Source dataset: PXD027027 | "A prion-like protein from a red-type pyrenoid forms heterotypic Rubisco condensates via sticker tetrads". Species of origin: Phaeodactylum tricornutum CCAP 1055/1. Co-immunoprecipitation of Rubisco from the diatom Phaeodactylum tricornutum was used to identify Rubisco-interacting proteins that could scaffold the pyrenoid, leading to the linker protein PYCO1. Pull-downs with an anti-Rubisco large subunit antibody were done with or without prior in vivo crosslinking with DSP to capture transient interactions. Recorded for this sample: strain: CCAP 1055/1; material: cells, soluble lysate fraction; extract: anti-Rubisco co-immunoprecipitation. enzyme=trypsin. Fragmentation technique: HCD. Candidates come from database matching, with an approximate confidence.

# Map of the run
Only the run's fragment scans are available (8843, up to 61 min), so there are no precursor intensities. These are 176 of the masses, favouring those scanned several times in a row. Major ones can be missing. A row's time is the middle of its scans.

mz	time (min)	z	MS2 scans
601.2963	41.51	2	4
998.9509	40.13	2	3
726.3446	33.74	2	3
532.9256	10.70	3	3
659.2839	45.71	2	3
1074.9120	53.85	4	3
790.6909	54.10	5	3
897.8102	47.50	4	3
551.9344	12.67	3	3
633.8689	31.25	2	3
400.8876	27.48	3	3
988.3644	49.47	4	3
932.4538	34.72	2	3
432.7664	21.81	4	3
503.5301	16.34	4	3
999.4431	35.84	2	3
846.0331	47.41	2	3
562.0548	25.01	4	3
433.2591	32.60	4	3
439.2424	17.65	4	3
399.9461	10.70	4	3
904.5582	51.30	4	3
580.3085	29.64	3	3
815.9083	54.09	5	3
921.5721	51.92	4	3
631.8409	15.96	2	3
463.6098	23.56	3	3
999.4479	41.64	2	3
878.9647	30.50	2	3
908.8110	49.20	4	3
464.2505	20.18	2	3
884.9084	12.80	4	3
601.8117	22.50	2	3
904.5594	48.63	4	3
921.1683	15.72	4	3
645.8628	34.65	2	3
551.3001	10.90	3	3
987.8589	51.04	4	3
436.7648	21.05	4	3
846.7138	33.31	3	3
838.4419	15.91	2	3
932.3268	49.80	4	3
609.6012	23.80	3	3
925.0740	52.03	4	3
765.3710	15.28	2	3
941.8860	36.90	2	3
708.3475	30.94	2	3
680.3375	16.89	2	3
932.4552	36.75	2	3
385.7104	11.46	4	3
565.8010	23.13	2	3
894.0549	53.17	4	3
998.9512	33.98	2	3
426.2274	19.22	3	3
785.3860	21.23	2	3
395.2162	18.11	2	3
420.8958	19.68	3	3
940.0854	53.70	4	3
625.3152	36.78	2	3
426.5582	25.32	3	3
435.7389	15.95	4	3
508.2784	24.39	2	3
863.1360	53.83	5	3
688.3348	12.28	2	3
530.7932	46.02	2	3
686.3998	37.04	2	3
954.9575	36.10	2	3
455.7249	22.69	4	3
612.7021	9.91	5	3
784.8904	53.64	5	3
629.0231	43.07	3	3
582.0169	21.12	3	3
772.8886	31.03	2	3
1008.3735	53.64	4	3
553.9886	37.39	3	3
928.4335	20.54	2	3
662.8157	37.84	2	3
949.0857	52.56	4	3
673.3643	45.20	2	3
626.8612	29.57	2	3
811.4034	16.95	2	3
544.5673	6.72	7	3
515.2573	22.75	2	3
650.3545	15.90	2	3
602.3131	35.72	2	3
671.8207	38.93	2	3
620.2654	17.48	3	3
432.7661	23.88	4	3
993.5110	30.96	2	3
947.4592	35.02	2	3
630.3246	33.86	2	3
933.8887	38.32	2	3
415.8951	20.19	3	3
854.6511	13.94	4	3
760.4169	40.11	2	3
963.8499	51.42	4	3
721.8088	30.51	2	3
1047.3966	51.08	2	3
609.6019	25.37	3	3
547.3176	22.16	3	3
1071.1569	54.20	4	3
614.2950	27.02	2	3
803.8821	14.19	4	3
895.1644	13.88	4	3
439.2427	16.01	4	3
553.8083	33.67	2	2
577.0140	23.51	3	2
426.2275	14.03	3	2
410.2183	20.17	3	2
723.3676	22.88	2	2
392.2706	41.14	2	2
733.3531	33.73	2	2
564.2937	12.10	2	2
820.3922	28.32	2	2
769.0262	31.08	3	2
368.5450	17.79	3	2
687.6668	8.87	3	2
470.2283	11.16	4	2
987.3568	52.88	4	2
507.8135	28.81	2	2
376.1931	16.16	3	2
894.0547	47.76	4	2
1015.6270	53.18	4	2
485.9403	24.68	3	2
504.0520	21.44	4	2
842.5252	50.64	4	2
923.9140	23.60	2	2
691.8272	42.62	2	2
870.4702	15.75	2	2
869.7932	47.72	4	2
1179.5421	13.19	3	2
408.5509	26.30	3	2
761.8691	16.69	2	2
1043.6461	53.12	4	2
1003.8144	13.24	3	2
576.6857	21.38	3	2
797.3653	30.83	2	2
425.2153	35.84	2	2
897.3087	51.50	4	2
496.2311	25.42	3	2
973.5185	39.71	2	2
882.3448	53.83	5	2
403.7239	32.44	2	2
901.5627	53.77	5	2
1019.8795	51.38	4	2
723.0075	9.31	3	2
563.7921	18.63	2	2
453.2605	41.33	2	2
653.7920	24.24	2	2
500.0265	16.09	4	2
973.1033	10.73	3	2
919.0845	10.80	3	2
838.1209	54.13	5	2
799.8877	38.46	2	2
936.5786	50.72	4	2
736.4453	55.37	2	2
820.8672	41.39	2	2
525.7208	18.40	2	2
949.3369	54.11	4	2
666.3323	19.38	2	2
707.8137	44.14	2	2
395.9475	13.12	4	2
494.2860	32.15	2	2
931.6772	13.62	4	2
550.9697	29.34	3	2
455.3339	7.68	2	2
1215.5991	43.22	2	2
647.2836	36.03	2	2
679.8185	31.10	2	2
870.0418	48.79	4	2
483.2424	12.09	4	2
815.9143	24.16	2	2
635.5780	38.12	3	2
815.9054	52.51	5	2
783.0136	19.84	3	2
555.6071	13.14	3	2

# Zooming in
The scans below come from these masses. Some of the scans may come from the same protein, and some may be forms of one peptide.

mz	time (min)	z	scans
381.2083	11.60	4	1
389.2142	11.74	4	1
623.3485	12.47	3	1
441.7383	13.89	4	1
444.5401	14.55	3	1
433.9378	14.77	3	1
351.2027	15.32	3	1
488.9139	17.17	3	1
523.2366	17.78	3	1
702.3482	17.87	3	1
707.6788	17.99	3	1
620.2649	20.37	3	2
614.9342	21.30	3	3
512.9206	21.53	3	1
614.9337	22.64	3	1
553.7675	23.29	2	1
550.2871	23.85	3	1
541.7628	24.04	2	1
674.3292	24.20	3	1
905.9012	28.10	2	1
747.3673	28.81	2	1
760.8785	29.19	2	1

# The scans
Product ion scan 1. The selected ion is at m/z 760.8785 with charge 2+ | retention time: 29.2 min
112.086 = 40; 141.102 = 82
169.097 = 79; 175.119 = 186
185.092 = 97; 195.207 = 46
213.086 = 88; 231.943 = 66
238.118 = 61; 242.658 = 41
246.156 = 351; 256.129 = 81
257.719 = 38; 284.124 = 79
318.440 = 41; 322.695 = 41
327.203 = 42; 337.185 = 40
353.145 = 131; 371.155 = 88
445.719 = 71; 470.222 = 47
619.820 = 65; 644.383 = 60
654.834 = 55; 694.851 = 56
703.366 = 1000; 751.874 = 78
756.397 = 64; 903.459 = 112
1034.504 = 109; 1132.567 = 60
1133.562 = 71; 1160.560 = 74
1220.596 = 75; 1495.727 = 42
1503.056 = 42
Best candidate: DPASVMFELREAR (very strong)
Protein: Multifunctional fusion protein (rbcS, A0T0E2)
Annotated peaks: 175.119 y1; 246.156 y2; 644.383 y5; 654.834 y11++; 703.366 y12++; 213.086 b2; 284.124 b3; 371.155 b4; 470.222 b5; 756.397 y6-NH3; 903.459 y7-NH3; 1034.504 y8-NH3; 694.851 y12-NH3++; 353.145 b4-H2O; 185.092 a2; 256.129 a3; 751.874 prec-H2O++; 141.102 int PA-CO; 169.097 int PA; 112.086 immonium R-NH3

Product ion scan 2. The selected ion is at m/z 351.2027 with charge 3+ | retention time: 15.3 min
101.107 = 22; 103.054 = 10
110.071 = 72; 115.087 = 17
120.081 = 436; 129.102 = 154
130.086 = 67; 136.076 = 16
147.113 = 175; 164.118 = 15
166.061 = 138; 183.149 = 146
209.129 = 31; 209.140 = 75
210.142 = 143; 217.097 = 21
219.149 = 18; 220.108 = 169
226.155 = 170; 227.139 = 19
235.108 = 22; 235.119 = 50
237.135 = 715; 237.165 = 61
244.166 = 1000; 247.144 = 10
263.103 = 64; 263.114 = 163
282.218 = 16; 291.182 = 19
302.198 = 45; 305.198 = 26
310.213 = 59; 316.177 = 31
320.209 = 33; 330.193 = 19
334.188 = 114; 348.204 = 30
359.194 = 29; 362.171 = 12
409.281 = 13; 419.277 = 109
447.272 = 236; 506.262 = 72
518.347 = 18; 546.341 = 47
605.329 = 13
Best candidate: VHPIVFDPK (very strong)
Protein: Carbonic anhydrase (PHATRDRAFT_42406, B7FNU0)
Annotated peaks: 147.113 y1; 244.166 y2; 359.194 y3; 506.262 y4; 605.329 y5; 237.135 b2; 334.188 b3; 447.272 b4; 546.341 b5; 129.102 y1-H2O; 130.086 y1-NH3; 226.155 y2-H2O; 227.139 y2-NH3; 316.177 b3-H2O; 209.140 a2; 419.277 a4; 518.347 a5; 219.149 int VF-CO; 235.108 int FD-CO; 235.119 int HP; 247.144 int VF; 263.103 int FD; 310.213 int PIV; 348.204 int HPI; 362.171 int VFD; 101.107 immonium K; 110.071 immonium H; 120.081 immonium F

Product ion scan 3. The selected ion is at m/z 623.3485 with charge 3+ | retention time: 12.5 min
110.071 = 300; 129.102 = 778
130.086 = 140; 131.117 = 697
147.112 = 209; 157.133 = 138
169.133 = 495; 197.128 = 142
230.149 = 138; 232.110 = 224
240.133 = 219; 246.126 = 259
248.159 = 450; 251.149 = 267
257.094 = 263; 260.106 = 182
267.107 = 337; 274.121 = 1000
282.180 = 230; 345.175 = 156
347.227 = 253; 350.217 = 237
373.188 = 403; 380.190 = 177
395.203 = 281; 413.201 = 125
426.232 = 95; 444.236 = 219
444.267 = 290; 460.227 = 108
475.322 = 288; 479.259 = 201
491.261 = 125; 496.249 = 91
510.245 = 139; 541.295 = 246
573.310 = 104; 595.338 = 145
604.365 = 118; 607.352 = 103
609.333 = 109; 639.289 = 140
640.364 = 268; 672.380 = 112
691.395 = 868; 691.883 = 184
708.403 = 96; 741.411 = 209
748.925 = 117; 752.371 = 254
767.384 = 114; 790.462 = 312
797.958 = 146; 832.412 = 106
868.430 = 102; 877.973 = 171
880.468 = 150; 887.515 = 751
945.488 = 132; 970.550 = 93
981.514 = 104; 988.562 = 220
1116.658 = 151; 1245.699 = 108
Best candidate: LC(+57.02)VLHEKTPVSEKVTK (very strong)
Protein: Albumin (ALB, P02769, Bos taurus), a common contaminant
Annotated peaks: 147.112 y1; 248.159 y2; 347.227 y3; 475.322 y4; 604.365 y5; 691.395 y6; 790.462 y7; 887.515 y8; 988.562 y9; 1116.658 y10; 1245.699 y11; 691.883 y12++; 797.958 y14++; 877.973 y15++; 274.121 b2; 373.188 b3; 752.371 b6; 880.468 b7; 981.514 b8; 491.261 b8++; 129.102 y1-H2O; 130.086 y1-NH3; 230.149 y2-H2O; 970.550 y9-H2O; 246.126 a2; 169.133 int PV-CO; 197.128 int PV; 232.110 int C(+57.02)V-CO; 251.149 int LH; 260.106 int C(+57.02)V; 267.107 int HE; 345.175 int SEK; 350.217 int VLH; 380.190 int LHE; 395.203 int HEK; 413.201 int PVSE; 479.259 int VLHE; 496.249 int HEKT; 510.245 int C(+57.02)VLH; 541.295 int PVSEK; 640.364 int PVSEKV; 110.071 immonium H

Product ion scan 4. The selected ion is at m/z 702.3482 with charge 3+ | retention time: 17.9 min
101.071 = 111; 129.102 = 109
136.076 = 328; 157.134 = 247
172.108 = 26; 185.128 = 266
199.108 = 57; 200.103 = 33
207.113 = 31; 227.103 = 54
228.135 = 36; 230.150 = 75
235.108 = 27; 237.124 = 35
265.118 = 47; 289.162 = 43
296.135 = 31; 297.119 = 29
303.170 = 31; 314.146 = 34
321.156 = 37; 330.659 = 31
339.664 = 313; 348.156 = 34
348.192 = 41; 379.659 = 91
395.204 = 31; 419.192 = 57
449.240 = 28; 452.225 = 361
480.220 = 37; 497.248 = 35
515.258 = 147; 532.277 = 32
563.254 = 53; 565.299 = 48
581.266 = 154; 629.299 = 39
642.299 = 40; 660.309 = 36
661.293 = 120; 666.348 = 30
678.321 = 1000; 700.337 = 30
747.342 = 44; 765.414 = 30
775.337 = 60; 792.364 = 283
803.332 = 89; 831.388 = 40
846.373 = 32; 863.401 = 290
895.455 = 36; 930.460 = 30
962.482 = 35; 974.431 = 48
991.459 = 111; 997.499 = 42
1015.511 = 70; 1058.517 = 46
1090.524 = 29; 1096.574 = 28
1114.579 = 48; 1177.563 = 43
Best candidate: IAYTTKSYSVQANPEGGRY (very strong)
Protein: Multifunctional fusion protein (rbcS, A0T0E2)
Annotated peaks: 395.204 y3; 452.225 y4; 581.266 y5; 678.321 y6; 339.664 y6++; 792.364 y7; 863.401 y8; 991.459 y9; 1090.524 y10; 1177.563 y11; 185.128 b2; 348.192 b3; 449.240 b4; 765.414 b7; 1015.511 b9; 1114.579 b10; 962.482 b18++; 321.156 y2-NH3; 563.254 y5-H2O; 660.309 y6-H2O; 661.293 y6-NH3; 330.659 y6-H2O++; 775.337 y7-NH3; 846.373 y8-NH3; 974.431 y9-NH3; 532.277 b5-H2O; 997.499 b9-H2O; 1096.574 b10-H2O; 157.134 a2; 172.108 int QA-CO; 199.108 int PE-CO; 200.103 int QA; 207.113 int AY-CO; 227.103 int PE; 228.135 int VQ; 230.150 int TK; 235.108 int AY; 237.124 int YT-CO; 265.118 int YT; 314.146 int QAN; 497.248 int PEGGR; 101.071 immonium Q; 136.076 immonium Y

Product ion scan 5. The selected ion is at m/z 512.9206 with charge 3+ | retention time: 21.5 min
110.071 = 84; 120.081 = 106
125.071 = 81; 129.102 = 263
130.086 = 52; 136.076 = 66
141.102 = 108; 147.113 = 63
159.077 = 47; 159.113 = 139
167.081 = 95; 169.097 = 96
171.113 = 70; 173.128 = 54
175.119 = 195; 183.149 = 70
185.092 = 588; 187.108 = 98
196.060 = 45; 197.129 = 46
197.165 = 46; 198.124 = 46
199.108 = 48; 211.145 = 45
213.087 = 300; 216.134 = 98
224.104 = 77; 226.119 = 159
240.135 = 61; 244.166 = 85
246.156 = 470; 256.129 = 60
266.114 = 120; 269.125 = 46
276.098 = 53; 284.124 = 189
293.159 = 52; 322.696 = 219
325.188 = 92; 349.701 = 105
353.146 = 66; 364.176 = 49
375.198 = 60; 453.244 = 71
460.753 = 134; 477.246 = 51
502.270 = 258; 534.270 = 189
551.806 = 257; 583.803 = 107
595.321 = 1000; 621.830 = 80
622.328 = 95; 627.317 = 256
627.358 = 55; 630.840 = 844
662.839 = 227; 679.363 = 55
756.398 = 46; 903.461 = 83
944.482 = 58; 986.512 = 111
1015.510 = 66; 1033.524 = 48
Relative to scan 1, this peptide measures about 16.00 Da heavier. The peaks in common include scan 1's b2, b3, y1 and y2. Moved by the same mass, divided by the ion's charge: scan 1's y11++ to 662.839.
Best candidate: DPASVM(+15.99)FELREAR (very strong)
Protein: Multifunctional fusion protein (rbcS, A0T0E2)
Annotated peaks: 175.119 y1; 246.156 y2; 375.198 y3; 322.696 y5++; 460.753 y7++; 534.270 y8++; 583.803 y9++; 627.317 y10++; 662.839 y11++; 213.087 b2; 284.124 b3; 627.358 y5-NH3; 756.398 y6-NH3; 502.270 y8-CH4SO++; 551.806 y9-CH4SO++; 595.321 y10-CH4SO++; 630.840 y11-CH4SO++; 266.114 b3-H2O; 353.146 b4-H2O; 185.092 a2; 256.129 a3; 120.081 immonium F

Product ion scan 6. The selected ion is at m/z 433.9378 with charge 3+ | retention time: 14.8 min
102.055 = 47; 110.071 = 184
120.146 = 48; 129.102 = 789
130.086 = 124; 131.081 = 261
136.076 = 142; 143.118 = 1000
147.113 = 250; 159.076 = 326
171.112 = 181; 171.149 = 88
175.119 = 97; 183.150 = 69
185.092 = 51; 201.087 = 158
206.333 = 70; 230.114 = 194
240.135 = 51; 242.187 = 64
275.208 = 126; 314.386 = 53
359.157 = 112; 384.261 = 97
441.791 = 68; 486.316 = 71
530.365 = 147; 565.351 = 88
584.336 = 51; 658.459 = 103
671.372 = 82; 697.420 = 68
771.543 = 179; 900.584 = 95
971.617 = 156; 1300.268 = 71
Best candidate: AVSAAELKAALKK (very strong)
Protein: Glyceraldehyde-3-phosphate dehydrogenase (GapC2a, B7G6K6)
Annotated peaks: 147.113 y1; 275.208 y2; 530.365 y5; 658.459 y6; 771.543 y7; 900.584 y8; 971.617 y9; 486.316 y9++; 565.351 y11++; 171.112 b2; 129.102 y1-H2O; 130.086 y1-NH3; 441.791 y8-H2O++; 240.135 b3-H2O; 143.118 a2; 131.081 int SA-CO; 159.076 int SA; 201.087 int AE; 230.114 int SAA; 242.187 int LK; 359.157 int SAAE; 384.261 int LKAA; 102.055 immonium E

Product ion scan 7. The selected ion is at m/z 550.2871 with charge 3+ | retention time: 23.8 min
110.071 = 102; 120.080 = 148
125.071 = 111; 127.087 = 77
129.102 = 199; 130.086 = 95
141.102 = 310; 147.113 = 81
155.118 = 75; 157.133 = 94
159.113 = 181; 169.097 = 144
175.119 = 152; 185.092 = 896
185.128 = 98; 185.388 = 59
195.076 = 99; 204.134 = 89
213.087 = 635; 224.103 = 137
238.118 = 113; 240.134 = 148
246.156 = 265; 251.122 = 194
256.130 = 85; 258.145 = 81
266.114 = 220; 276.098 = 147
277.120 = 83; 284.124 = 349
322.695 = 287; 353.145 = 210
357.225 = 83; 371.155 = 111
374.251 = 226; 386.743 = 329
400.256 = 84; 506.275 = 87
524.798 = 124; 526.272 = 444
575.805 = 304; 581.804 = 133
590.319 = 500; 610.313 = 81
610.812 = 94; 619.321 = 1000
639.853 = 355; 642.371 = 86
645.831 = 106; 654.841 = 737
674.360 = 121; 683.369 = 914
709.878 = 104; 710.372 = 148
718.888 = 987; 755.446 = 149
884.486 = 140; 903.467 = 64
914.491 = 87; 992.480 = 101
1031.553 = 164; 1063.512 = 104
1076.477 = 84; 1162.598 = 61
Relative to scan 1, the neutral mass is about 128.10 Da heavier. Shared peaks include scan 1's b2, b3 and b4. Shifted by that mass, divided by the ion's charge: scan 1's y2 to 374.251 (y3 here), y11++ to 718.888 (y12++ here).
Best candidate: DPASVMFELREARK (very strong)
Protein: Multifunctional fusion protein (rbcS, A0T0E2)
Annotated peaks: 147.113 y1; 374.251 y3; 386.743 y6++; 524.798 y8++; 590.319 y9++; 639.853 y10++; 683.369 y11++; 718.888 y12++; 213.087 b2; 284.124 b3; 371.155 b4; 129.102 y1-H2O; 130.086 y1-NH3; 357.225 y3-NH3; 642.371 y5-NH3; 755.446 y6-NH3; 1031.553 y8-NH3; 1162.598 y9-NH3; 581.804 y9-NH3++; 674.360 y11-H2O++; 709.878 y12-H2O++; 710.372 y12-NH3++; 195.076 b2-H2O; 266.114 b3-H2O; 353.145 b4-H2O; 185.092 a2; 256.130 a3; 141.102 int PA-CO; 169.097 int PA; 240.134 int ASV-H2O; 258.145 int ASV; 277.120 int FE; 120.080 immonium F

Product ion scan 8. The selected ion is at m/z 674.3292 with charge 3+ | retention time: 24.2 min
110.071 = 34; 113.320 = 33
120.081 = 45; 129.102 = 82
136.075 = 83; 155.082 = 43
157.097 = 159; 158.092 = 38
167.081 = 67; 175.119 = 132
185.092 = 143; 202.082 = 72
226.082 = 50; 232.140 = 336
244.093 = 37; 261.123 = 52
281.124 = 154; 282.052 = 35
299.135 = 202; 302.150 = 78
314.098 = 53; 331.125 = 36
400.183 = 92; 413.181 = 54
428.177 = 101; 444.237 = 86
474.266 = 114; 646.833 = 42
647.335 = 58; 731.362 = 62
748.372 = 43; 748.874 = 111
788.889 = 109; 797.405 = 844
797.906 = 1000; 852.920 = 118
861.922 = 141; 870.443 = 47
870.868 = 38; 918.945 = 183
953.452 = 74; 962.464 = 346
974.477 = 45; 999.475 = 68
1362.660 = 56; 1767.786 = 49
Best candidate: PSNEPGFYLERQELEGR (very strong)
Protein: Multifunctional fusion protein (rbcS, A0T0E2)
Annotated peaks: 175.119 y1; 232.140 y2; 474.266 y4; 731.362 y6; 444.237 y7++; 646.833 y10++; 748.874 y12++; 797.405 y13++; 861.922 y14++; 918.945 y15++; 962.464 y16++; 185.092 b2; 299.135 b3; 428.177 b4; 158.092 y1-NH3; 870.443 y7-NH3; 999.475 y8-NH3; 788.889 y13-NH3++; 852.920 y14-H2O++; 953.452 y16-H2O++; 167.081 b2-H2O; 281.124 b3-H2O; 157.097 a2; 400.183 a4; 155.082 int PG; 202.082 int SN; 226.082 int NE-H2O; 244.093 int NE; 302.150 int PGF; 331.125 int SNE; 120.081 immonium F; 136.075 immonium Y; 647.335 y10++ isotope; 797.906 y13++ isotope

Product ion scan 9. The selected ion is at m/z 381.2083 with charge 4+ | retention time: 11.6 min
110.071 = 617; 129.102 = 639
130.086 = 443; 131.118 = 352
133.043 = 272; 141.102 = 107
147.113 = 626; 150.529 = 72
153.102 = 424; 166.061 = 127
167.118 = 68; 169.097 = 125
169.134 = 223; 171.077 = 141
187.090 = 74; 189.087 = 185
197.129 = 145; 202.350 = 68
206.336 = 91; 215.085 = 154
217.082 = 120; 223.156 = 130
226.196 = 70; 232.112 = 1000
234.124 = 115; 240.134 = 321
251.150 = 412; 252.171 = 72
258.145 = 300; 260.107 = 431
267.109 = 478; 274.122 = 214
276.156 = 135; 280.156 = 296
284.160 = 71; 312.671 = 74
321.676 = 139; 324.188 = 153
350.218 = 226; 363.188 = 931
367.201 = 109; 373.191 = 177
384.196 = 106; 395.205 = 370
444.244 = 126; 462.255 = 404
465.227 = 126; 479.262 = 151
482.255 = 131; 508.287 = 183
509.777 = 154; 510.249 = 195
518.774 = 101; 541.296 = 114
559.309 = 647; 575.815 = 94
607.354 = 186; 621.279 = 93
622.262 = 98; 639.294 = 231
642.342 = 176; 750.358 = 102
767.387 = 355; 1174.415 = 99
Against scan 3, this peptide measures about 346.22 Da lighter. Recurring here: scan 3's b2, b3 and y1. Shifted by that mass, divided by the ion's charge: scan 3's y9 to 642.342 (y6 here), y12++ to 518.774 (y9++ here).
Best candidate: LC(+57.02)VLHEKT(-18.01)PVSEK (strong)
Protein: Albumin (ALB, P02769, Bos taurus), a common contaminant
Annotated peaks: 147.113 y1; 276.156 y2; 363.188 y3; 462.255 y4; 559.309 y5; 280.156 y5++; 642.342 y6; 321.676 y6++; 518.774 y9++; 274.122 b2; 373.191 b3; 482.255 b8++; 129.102 y1-H2O; 130.086 y1-NH3; 258.145 y2-H2O; 444.244 y4-H2O; 541.296 y5-H2O; 312.671 y6-H2O++; 284.160 int PVS; 350.218 int VLH; 367.201 int T(-18.01)PVS; 395.205 int HEK; 479.262 int VLHE; 508.287 int LHEK; 510.249 int C(+57.02)VLH; 110.071 immonium H; 133.043 immonium C(cam)

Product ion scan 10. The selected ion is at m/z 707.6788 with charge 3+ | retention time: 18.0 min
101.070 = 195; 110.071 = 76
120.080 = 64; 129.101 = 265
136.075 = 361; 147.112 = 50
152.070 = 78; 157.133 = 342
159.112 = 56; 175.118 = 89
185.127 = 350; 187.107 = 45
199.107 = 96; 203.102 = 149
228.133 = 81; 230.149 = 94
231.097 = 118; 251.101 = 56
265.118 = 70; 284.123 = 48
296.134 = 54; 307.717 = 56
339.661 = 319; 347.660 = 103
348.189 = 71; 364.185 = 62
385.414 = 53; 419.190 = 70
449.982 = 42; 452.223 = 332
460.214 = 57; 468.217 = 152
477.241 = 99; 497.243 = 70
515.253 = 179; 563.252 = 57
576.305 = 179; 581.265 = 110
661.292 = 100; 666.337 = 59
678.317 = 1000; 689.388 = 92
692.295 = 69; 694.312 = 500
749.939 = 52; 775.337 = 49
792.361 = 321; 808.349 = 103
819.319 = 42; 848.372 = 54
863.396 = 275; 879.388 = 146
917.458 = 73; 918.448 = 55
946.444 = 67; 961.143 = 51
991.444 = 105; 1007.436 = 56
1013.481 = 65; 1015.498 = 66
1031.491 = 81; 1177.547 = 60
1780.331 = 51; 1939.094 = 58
Best candidate: none found

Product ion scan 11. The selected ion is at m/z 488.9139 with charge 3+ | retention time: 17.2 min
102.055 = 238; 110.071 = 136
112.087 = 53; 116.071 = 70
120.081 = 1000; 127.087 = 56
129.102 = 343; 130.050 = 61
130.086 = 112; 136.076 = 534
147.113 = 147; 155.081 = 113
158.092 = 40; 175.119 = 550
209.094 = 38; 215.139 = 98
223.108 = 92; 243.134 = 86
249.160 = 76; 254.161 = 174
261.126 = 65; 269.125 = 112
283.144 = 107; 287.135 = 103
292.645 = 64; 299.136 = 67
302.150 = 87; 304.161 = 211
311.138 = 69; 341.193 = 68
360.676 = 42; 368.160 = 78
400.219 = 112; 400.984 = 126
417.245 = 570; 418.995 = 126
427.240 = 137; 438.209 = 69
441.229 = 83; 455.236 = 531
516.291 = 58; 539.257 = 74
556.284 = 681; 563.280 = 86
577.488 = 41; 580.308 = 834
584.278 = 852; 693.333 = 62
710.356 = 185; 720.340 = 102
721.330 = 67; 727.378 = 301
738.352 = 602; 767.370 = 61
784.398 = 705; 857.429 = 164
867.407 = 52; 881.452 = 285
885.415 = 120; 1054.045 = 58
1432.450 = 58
Best candidate: RPSNEPGFYLER (very strong)
Protein: Multifunctional fusion protein (rbcS, A0T0E2)
Annotated peaks: 175.119 y1; 304.161 y2; 417.245 y3; 580.308 y4; 727.378 y5; 784.398 y6; 881.452 y7; 441.229 y7++; 254.161 b2; 341.193 b3; 455.236 b4; 584.278 b5; 292.645 b5++; 738.352 b7; 885.415 b8; 158.092 y1-NH3; 287.135 y2-NH3; 400.219 y3-NH3; 563.280 y4-NH3; 710.356 y5-NH3; 767.370 y6-NH3; 438.209 b4-NH3; 720.340 b7-H2O; 721.330 b7-NH3; 360.676 b7-H2O++; 867.407 b8-H2O; 427.240 a4; 556.284 a5; 857.429 a8; 127.087 int PG-CO; 155.081 int PG; 215.139 int LE-CO; 243.134 int LE; 283.144 int FY-CO; 299.136 int PSN; 302.150 int PGF; 311.138 int FY; 368.160 int GFY; 102.055 immonium E; 112.087 immonium R-NH3; 120.081 immonium F; 136.076 immonium Y

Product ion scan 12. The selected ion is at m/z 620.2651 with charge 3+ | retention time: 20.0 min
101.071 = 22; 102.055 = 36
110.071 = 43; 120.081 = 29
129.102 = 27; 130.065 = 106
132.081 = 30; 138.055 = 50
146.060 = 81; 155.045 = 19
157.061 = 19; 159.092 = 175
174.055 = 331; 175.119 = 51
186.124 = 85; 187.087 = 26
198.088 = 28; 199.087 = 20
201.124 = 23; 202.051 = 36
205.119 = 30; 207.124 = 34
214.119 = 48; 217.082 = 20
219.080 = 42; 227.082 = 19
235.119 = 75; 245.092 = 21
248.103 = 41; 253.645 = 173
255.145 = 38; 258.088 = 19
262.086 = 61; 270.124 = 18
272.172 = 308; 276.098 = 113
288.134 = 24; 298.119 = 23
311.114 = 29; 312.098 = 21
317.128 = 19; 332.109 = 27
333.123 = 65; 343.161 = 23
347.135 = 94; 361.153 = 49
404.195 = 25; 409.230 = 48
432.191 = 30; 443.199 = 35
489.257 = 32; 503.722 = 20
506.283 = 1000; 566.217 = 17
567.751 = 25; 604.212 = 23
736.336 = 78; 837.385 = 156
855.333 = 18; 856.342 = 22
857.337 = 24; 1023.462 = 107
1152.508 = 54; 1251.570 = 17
Best candidate: GW(+31.99)AM(+15.99)NVEWTDDPHPR (strong)
Protein: Multifunctional fusion protein (rbcS, A0T0E2)
Annotated peaks: 175.119 y1; 272.172 y2; 409.230 y3; 205.119 y3++; 506.283 y4; 253.645 y4++; 736.336 y6; 837.385 y7; 1023.462 y8; 1152.508 y9; 1251.570 y10; 276.098 b2; 347.135 b3; 255.145 y2-NH3; 489.257 y4-NH3; 503.722 y8-NH3++; 567.751 y9-H2O++; 258.088 b2-H2O; 248.103 a2; 186.124 int NV-CO; 207.124 int PH-CO; 214.119 int NV; 217.082 int TD; 219.080 int AM(+15.99); 235.119 int PH; 262.086 int M(+15.99)N; 270.124 int WT-H2O; 288.134 int WT; 332.109 int TDD; 333.123 int AM(+15.99)N; 343.161 int NVE; 361.153 int M(+15.99)NV; 432.191 int AM(+15.99)NV; 102.055 immonium E; 110.071 immonium H; 159.092 immonium W

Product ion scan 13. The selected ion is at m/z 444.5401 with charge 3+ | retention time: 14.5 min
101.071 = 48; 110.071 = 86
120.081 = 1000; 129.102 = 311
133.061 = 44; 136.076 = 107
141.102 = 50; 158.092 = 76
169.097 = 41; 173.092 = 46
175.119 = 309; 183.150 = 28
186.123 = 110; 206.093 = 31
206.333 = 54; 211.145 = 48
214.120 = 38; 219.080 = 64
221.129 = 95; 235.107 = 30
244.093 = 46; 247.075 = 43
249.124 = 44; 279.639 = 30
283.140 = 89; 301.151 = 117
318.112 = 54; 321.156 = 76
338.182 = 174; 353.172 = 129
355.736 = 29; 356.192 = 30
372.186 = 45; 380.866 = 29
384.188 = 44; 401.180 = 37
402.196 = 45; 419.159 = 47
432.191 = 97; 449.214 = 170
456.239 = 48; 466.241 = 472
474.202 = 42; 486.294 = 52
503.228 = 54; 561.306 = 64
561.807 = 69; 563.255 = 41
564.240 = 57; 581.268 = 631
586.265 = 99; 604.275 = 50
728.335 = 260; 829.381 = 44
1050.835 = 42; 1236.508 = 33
Best candidate: GKDMATFDQYR (very strong)
Protein: Fucoxanthin chlorophyll a/c protein, lhcf type (Lhcf14, B5Y5L4)
Annotated peaks: 175.119 y1; 338.182 y2; 466.241 y3; 581.268 y4; 728.335 y5; 829.381 y6; 186.123 b2; 301.151 b3; 432.191 b4; 503.228 b5; 604.275 b6; 158.092 y1-NH3; 321.156 y2-NH3; 449.214 y3-NH3; 563.255 y4-H2O; 564.240 y4-NH3; 169.097 b2-NH3; 283.140 b3-H2O; 586.265 b6-H2O; 173.092 int AT; 219.080 int DM-CO; 221.129 int TF-CO; 244.093 int DQ; 247.075 int DM; 249.124 int TF; 318.112 int DMA; 419.159 int DMAT; 101.071 immonium Q; 120.081 immonium F; 136.076 immonium Y

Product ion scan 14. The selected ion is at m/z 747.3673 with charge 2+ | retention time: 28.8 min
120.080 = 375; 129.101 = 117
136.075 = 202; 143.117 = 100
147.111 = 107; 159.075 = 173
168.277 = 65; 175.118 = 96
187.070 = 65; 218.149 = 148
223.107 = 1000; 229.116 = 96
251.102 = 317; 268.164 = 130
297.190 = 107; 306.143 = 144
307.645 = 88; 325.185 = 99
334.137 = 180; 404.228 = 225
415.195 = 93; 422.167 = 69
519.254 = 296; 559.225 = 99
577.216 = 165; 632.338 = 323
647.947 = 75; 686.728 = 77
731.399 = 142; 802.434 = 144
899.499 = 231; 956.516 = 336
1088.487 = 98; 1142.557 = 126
Best candidate: SYTGEGPAVIDWAK (very strong)
Protein: Fucoxanthin chlorophyll a/c protein, deviant (PHATRDRAFT_48798, B7G8E5)
Annotated peaks: 147.111 y1; 218.149 y2; 404.228 y3; 519.254 y4; 632.338 y5; 731.399 y6; 899.499 y8; 956.516 y9; 251.102 b2; 129.101 y1-H2O; 334.137 b3-H2O; 223.107 a2; 159.075 int TG; 187.070 int GE; 229.116 int ID; 268.164 int PAV; 325.185 int GPAV; 415.195 int IDW; 136.075 immonium Y

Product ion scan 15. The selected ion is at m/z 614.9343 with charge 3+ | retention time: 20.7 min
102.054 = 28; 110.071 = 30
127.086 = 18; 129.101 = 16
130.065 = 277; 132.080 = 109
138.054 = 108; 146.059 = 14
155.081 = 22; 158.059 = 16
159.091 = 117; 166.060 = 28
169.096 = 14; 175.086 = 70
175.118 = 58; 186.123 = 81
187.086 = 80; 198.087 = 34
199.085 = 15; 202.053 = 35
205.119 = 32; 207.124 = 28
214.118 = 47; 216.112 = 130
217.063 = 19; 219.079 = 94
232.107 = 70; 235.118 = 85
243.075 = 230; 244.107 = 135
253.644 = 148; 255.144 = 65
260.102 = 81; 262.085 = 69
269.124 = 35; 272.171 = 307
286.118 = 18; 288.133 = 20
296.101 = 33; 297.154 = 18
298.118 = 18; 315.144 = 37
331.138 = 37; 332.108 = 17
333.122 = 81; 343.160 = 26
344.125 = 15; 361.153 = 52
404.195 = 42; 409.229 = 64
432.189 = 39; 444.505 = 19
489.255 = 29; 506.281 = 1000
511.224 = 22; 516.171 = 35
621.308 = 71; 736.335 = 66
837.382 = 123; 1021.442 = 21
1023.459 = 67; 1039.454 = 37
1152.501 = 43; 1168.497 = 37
Best candidate: GW(+15.99)AM(+15.99)NVEWTDDPHPR (very weak) / GWAM(+15.99)NVEW(+15.99)TDDPHPR (very weak)
Same sequence; the site is what is uncertain.
Protein: Multifunctional fusion protein (rbcS, A0T0E2), if the peptide is right
Annotated peaks (top candidate): 175.118 y1; 272.171 y2; 409.229 y3; 205.119 y3++; 506.281 y4; 253.644 y4++; 621.308 y5; 736.335 y6; 837.382 y7; 1023.459 y8; 1152.501 y9; 260.102 b2; 331.138 b3; 255.144 y2-NH3; 489.255 y4-NH3; 232.107 a2; 186.123 int NV-CO; 207.124 int PH-CO; 214.118 int NV; 219.079 int AM(+15.99); 235.118 int PH; 262.085 int M(+15.99)N; 288.133 int WT; 332.108 int TDD; 333.122 int AM(+15.99)N; 343.160 int NVE; 361.153 int M(+15.99)NV; 432.189 int AM(+15.99)NV; 102.054 immonium E; 110.071 immonium H; 159.091 immonium W

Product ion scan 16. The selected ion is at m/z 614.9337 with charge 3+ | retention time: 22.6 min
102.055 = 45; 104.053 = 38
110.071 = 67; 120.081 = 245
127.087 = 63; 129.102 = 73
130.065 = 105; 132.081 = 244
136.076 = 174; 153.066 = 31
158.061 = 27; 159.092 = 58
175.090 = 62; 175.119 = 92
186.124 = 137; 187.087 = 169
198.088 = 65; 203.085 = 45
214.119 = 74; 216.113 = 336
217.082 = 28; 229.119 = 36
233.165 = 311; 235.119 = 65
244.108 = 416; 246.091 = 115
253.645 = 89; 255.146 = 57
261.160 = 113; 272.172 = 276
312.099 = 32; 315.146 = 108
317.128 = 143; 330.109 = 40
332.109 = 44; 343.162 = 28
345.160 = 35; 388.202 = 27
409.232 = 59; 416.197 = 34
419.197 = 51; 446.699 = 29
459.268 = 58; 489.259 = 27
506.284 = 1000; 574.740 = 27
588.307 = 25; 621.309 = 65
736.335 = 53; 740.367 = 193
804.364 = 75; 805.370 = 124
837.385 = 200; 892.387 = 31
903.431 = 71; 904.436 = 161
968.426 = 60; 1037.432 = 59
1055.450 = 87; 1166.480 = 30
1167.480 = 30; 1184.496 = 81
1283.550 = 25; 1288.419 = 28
Relative to scan 12, this peptide measures about 15.99 Da lighter. The peaks in common include scan 12's y1, y2, y3, y4, y4++, y6 and y7.
Best candidate: GWAMNVEW(+31.99)TDDPHPR (strong)
Protein: Multifunctional fusion protein (rbcS, A0T0E2)
Annotated peaks: 175.119 y1; 272.172 y2; 409.232 y3; 506.284 y4; 253.645 y4++; 621.309 y5; 736.335 y6; 837.385 y7; 419.197 y7++; 1055.450 y8; 1184.496 y9; 244.108 b2; 315.146 b3; 255.146 y2-NH3; 489.259 y4-NH3; 1166.480 y9-H2O; 1167.480 y9-NH3; 216.113 a2; 175.090 int AM-CO; 186.124 int NV-CO; 203.085 int AM; 214.119 int NV; 217.082 int TD; 229.119 int VE; 235.119 int PH; 246.091 int MN; 317.128 int AMN; 332.109 int TDD; 343.162 int NVE; 345.160 int MNV; 416.197 int AMNV; 102.055 immonium E; 104.053 immonium M; 110.071 immonium H; 159.092 immonium W

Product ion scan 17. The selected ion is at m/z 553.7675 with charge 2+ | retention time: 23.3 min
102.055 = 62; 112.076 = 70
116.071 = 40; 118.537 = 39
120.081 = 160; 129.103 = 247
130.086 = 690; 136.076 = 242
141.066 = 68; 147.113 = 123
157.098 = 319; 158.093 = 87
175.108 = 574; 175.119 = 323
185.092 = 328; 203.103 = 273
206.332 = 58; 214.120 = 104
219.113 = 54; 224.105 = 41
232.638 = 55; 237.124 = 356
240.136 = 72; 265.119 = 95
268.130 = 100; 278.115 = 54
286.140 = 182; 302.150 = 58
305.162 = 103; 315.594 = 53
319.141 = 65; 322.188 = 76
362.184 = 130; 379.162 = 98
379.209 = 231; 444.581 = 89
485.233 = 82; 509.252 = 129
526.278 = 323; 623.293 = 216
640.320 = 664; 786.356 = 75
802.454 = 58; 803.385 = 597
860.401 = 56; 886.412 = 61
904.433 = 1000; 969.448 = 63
Best candidate: TTTYNFGFR (very strong)
Protein: Uncharacterized protein (PHATRDRAFT_55010, B7G9R3)
Annotated peaks: 175.119 y1; 322.188 y2; 379.209 y3; 526.278 y4; 640.320 y5; 803.385 y6; 904.433 y7; 203.103 b2; 158.093 y1-NH3; 305.162 y2-NH3; 362.184 y3-NH3; 509.252 y4-NH3; 623.293 y5-NH3; 786.356 y6-NH3; 185.092 b2-H2O; 286.140 b3-H2O; 175.108 a2; 237.124 int TY-CO; 265.119 int TY; 278.115 int YN; 319.141 int NFG; 379.162 int TYN; 120.081 immonium F; 136.076 immonium Y

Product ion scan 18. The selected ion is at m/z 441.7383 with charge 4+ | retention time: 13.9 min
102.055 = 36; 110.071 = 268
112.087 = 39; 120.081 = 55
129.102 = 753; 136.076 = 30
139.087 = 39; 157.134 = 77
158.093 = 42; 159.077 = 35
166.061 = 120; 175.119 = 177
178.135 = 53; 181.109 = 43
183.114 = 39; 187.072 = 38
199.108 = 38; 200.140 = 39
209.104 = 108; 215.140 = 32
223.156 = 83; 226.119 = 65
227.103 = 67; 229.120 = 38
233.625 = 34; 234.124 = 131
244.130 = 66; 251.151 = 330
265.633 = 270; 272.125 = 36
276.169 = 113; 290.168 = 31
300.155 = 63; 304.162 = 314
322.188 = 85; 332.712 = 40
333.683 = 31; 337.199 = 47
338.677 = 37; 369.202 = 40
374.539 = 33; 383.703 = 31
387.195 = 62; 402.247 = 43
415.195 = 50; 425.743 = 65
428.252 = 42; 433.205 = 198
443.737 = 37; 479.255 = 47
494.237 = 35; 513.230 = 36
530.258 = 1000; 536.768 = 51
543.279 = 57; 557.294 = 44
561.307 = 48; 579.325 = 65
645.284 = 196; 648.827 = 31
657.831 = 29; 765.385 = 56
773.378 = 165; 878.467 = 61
Best candidate: LHAKELDAIKDPEER (very strong)
Protein: a variant or close relative of Carbonic anhydrase (PHATRDRAFT_42406, B7FNU0)
Annotated peaks: 175.119 y1; 304.162 y2; 433.205 y3; 530.258 y4; 265.633 y4++; 645.284 y5; 773.378 y6; 387.195 y6++; 443.737 y7++; 479.255 y8++; 536.768 y9++; 657.831 y11++; 251.151 b2; 322.188 b3; 579.325 b5; 290.168 b5++; 878.467 b8; 158.093 y1-NH3; 415.195 y3-H2O; 513.230 y4-NH3; 648.827 y11-H2O++; 223.156 a2; 159.077 int DA-CO; 181.109 int HA-CO; 187.072 int DA; 199.108 int PE-CO; 200.140 int AK; 209.104 int HA; 227.103 int PE; 229.120 int LD; 244.130 int KD; 300.155 int LDA; 337.199 int HAK; 428.252 int DAIK; 102.055 immonium E; 110.071 immonium H; 112.087 immonium R-NH3

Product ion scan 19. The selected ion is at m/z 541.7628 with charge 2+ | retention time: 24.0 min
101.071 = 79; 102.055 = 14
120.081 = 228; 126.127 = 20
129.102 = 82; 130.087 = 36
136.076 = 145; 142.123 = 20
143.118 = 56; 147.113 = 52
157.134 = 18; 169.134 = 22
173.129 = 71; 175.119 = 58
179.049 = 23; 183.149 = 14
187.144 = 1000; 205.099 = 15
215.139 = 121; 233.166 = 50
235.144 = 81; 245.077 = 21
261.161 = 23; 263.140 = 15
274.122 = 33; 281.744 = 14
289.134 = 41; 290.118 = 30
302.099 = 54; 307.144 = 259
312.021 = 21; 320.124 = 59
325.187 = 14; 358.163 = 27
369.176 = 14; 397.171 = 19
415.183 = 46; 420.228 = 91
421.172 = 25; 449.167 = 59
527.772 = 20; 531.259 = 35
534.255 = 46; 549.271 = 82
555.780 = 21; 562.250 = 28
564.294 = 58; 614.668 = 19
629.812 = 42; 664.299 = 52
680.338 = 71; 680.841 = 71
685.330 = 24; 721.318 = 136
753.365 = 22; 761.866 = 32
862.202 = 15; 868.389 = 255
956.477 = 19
Best candidate: none found

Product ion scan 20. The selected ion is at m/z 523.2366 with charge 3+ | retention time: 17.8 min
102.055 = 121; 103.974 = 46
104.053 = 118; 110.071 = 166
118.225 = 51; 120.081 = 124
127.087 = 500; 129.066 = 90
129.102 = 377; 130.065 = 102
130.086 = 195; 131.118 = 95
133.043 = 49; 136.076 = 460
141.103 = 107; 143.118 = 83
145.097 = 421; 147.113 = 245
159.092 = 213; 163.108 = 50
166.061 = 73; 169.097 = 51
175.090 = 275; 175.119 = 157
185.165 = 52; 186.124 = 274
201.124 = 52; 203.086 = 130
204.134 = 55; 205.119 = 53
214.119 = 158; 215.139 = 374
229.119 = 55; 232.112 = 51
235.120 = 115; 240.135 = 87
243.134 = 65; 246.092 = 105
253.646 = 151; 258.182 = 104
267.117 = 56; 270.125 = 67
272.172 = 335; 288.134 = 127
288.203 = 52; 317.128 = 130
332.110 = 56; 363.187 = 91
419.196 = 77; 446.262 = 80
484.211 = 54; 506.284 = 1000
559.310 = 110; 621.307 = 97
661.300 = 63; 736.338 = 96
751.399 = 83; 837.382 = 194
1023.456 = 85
Compared with scan 16, the neutral mass is about 275.09 Da lighter. Recurring here: scan 16's y1, y2, y4, y4++, y5, y6, y7 and y7++.
Best candidate: AMNVEWTDDPHPR (very strong)
Protein: Multifunctional fusion protein (rbcS, A0T0E2)
Annotated peaks: 175.119 y1; 272.172 y2; 205.119 y3++; 506.284 y4; 253.646 y4++; 621.307 y5; 736.338 y6; 837.382 y7; 419.196 y7++; 1023.456 y8; 203.086 b2; 317.128 b3; 175.090 a2; 332.110 int TDD; 102.055 immonium E; 104.053 immonium M; 110.071 immonium H; 159.092 immonium W

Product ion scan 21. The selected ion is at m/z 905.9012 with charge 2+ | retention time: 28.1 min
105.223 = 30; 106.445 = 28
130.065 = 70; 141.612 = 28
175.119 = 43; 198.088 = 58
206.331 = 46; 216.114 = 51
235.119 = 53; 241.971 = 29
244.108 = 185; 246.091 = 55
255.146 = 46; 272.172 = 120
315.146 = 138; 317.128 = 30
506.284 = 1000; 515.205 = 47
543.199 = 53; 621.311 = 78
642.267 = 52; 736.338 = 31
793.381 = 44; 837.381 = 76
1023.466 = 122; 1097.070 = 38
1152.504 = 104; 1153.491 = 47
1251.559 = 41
Compared with scan 16, the neutral mass is about 31.99 Da lighter. Shared peaks include that scan's b2, b3, y1, y2, y4, y5, y6 and y7. Moved by the same mass: that scan's y8 to 1023.466, y9 to 1152.504.
Best candidate: GWAMNVEWTDDPHPR (very strong)
Protein: Multifunctional fusion protein (rbcS, A0T0E2)
Annotated peaks: 175.119 y1; 272.172 y2; 506.284 y4; 621.311 y5; 736.338 y6; 837.381 y7; 1023.466 y8; 1152.504 y9; 244.108 b2; 315.146 b3; 255.146 y2-NH3; 543.199 b5-NH3; 642.267 b6-NH3; 216.114 a2; 235.119 int PH; 246.091 int MN; 317.128 int AMN

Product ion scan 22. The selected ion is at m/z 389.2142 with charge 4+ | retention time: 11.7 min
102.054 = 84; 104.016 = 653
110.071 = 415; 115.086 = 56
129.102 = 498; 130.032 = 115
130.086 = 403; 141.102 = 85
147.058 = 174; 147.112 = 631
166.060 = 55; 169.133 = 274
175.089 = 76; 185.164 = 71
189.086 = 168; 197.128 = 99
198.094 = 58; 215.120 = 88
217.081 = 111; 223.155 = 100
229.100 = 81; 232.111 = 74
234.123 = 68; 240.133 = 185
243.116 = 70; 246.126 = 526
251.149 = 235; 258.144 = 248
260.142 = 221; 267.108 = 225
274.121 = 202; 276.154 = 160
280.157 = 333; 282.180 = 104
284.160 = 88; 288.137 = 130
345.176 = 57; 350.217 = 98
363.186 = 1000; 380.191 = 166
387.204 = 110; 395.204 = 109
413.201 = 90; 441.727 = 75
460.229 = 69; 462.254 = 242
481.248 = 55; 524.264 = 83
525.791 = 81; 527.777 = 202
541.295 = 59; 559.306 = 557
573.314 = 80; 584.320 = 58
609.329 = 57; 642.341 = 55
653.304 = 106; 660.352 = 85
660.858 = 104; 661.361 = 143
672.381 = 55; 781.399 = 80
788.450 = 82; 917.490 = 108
Against scan 9, this peptide measures about 32.02 Da heavier. The peaks in common include that scan's y1, y2, y3, y4, y5 and y5++.
Best candidate: LC(+71.04)VLHEKTPVSEK (moderate)
Protein: Albumin (ALB, P02769, Bos taurus), a common contaminant, if the peptide is right
Annotated peaks: 147.112 y1; 276.154 y2; 363.186 y3; 462.254 y4; 559.306 y5; 280.157 y5++; 660.352 y6; 788.450 y7; 917.490 y8; 527.777 y9++; 584.320 y10++; 288.137 b2; 387.204 b3; 129.102 y1-H2O; 130.086 y1-NH3; 258.144 y2-H2O; 345.176 y3-H2O; 541.295 y5-H2O; 642.341 y6-H2O; 260.142 a2; 169.133 int PV-CO; 189.086 int SE-CO; 197.128 int PV; 217.081 int SE; 223.155 int LH-CO; 246.126 int C(+71.04)V-CO; 251.149 int LH; 267.108 int HE; 274.121 int C(+71.04)V; 284.160 int PVS; 350.217 int VLH; 380.191 int LHE; 395.204 int HEK; 413.201 int PVSE; 524.264 int C(+71.04)VLH; 102.054 immonium E; 110.071 immonium H

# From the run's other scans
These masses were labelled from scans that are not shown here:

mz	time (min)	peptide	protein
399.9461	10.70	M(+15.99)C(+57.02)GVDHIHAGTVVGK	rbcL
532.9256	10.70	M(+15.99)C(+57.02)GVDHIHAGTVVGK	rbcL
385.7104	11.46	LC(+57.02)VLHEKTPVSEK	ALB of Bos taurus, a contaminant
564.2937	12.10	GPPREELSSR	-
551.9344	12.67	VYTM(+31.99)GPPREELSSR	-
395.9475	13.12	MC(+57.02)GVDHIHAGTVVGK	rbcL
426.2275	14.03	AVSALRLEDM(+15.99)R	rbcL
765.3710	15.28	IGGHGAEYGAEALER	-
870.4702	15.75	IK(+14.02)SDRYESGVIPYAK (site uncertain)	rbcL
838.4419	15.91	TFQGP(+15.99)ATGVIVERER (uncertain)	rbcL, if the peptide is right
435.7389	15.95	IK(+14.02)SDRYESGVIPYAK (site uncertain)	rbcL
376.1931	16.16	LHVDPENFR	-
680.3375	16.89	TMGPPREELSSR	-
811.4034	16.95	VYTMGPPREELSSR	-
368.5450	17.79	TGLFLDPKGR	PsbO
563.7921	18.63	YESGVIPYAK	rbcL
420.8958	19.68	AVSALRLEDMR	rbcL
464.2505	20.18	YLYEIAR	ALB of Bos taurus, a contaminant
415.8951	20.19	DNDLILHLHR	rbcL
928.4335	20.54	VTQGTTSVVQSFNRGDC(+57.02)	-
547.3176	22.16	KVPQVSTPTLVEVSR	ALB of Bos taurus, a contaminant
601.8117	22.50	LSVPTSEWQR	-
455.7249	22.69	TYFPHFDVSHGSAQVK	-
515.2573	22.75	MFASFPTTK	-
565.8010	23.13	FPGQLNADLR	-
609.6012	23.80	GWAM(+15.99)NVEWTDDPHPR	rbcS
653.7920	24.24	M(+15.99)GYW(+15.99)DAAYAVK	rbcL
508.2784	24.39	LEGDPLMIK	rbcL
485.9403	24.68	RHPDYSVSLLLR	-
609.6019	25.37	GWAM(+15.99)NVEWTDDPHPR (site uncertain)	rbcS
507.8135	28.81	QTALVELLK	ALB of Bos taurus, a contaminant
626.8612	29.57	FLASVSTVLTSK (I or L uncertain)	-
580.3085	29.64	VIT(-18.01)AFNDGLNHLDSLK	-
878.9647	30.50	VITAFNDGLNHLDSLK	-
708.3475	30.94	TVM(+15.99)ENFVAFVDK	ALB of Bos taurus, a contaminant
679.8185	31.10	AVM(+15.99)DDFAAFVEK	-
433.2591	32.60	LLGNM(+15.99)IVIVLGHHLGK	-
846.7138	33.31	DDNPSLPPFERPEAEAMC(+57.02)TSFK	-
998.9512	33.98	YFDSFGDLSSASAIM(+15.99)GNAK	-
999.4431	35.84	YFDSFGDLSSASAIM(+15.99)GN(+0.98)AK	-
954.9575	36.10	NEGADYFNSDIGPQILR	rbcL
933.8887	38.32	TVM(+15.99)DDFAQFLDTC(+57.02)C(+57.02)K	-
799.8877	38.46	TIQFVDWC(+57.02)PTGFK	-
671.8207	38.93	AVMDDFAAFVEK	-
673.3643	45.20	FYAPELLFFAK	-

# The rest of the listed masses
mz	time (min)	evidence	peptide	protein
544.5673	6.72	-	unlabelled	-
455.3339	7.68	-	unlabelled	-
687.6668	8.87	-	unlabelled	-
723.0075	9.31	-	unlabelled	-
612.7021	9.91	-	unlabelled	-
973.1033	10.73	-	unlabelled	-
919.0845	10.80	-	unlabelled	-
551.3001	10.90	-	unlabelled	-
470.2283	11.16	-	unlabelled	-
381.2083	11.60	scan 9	LC(+57.02)VLHEKT(-18.01)PVSEK	ALB of Bos taurus, a contaminant
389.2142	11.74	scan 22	LC(+71.04)VLHEKTPVSEK (uncertain)	ALB of Bos taurus, a contaminant, if the peptide is right
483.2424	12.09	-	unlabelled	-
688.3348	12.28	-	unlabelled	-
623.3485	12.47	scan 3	LC(+57.02)VLHEKTPVSEKVTK	ALB of Bos taurus, a contaminant
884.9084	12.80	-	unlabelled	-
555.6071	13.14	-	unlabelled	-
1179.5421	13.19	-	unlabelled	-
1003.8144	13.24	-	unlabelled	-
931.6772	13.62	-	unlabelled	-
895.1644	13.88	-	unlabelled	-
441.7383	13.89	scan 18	LHAKELDAIKDPEER	a variant or close relative of Carbonic anhydrase (B7FNU0)
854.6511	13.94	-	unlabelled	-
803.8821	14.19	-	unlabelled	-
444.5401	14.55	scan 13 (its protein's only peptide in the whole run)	GKDMATFDQYR	Lhcf14 (rests on one peptide)
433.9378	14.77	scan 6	AVSAAELKAALKK	GapC2a
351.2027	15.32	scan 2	VHPIVFDPK	Carbonic anhydrase (B7FNU0)
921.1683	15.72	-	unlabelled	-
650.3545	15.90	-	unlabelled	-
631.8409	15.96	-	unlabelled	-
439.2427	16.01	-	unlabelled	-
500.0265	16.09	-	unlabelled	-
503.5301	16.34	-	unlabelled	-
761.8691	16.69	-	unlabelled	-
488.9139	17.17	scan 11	RPSNEPGFYLER	rbcS
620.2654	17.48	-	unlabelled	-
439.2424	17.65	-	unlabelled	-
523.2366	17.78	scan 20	AMNVEWTDDPHPR	rbcS
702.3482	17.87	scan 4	IAYTTKSYSVQANPEGGRY	rbcS
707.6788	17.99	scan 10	unlabelled	-
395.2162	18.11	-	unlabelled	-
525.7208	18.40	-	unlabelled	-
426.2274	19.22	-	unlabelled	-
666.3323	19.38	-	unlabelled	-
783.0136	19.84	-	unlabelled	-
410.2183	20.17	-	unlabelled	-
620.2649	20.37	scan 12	GW(+31.99)AM(+15.99)NVEWTDDPHPR	rbcS
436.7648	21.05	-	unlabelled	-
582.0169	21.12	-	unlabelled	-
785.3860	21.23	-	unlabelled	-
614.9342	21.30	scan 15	GW(+15.99)AM(+15.99)NVEWTDDPHPR (only a guess)	rbcS, if the peptide is right
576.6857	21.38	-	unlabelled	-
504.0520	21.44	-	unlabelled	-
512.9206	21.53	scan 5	DPASVM(+15.99)FELREAR	rbcS
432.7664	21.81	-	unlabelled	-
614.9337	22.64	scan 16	GWAMNVEW(+31.99)TDDPHPR	rbcS
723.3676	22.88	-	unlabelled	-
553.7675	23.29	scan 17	TTTYNFGFR	Uncharacterized protein (B7G9R3)
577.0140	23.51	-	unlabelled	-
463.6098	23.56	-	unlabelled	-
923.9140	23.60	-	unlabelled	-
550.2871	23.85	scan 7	DPASVMFELREARK	rbcS
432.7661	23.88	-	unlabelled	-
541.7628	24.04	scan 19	unlabelled	-
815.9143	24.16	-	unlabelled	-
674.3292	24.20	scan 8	PSNEPGFYLERQELEGR	rbcS
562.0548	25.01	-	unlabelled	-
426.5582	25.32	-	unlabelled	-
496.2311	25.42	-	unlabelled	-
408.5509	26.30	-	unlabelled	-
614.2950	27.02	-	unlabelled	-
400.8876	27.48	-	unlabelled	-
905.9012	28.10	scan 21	GWAMNVEWTDDPHPR	rbcS
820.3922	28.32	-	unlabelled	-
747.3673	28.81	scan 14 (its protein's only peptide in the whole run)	SYTGEGPAVIDWAK	Fucoxanthin chlorophyll a/c protein, deviant (B7G8E5) (rests on one peptide)
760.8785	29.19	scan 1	DPASVMFELREAR	rbcS
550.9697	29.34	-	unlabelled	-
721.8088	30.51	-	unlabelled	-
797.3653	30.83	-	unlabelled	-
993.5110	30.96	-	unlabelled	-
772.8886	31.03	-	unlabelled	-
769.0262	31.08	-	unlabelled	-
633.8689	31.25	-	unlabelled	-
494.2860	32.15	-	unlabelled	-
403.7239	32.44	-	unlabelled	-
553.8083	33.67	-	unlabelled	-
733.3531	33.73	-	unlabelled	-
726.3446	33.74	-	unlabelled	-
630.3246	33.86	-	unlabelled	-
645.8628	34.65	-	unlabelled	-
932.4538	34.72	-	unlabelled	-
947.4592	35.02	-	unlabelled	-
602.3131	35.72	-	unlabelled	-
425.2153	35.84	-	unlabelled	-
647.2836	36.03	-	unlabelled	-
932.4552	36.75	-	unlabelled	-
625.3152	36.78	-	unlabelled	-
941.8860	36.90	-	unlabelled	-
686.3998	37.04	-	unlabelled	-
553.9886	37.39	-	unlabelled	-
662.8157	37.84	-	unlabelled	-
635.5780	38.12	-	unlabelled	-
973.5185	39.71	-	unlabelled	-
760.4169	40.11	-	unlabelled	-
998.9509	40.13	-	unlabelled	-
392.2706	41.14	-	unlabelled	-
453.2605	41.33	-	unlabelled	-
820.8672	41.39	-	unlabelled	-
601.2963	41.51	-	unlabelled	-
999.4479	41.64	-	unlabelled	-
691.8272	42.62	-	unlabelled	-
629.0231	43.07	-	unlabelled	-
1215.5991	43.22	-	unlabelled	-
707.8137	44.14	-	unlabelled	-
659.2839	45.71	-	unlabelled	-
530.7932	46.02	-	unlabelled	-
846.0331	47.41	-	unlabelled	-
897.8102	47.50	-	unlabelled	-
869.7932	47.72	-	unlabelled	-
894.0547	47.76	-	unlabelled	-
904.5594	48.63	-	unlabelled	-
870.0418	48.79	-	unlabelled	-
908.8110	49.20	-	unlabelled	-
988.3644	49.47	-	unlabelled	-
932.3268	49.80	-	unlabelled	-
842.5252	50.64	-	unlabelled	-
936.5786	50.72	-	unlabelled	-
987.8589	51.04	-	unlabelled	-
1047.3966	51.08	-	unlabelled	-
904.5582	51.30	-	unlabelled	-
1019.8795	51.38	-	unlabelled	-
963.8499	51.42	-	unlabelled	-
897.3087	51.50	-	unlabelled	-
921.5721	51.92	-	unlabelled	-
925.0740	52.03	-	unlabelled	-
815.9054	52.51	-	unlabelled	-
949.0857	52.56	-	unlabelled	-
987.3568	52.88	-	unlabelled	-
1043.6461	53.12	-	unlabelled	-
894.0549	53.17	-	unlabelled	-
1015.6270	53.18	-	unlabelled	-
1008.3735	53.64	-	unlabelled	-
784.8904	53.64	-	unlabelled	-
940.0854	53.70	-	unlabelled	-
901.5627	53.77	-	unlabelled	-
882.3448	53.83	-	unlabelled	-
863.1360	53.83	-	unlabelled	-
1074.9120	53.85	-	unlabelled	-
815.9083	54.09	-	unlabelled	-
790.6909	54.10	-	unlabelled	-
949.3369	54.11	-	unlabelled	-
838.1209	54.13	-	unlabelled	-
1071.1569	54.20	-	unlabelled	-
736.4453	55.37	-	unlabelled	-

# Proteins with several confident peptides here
- Scans 1, 4, 5, 7, 8, 11, 12, 16, 20 and 21: 7 peptides of Multifunctional fusion protein (rbcS, A0T0E2). These scans cover residues 30-44, 60-73, 102-119 and 121-139 of its 139 residues. Scan 15 may belong here too.
- Scans 2 and 18: 2 peptides of Carbonic anhydrase (PHATRDRAFT_42406, B7FNU0) or of its close relatives.
- Scans 3 and 9: 2 peptides of Albumin (ALB, P02769, Bos taurus), a common contaminant. These scans cover residues 483-498 of its 607 residues. Scan 22 may belong here too.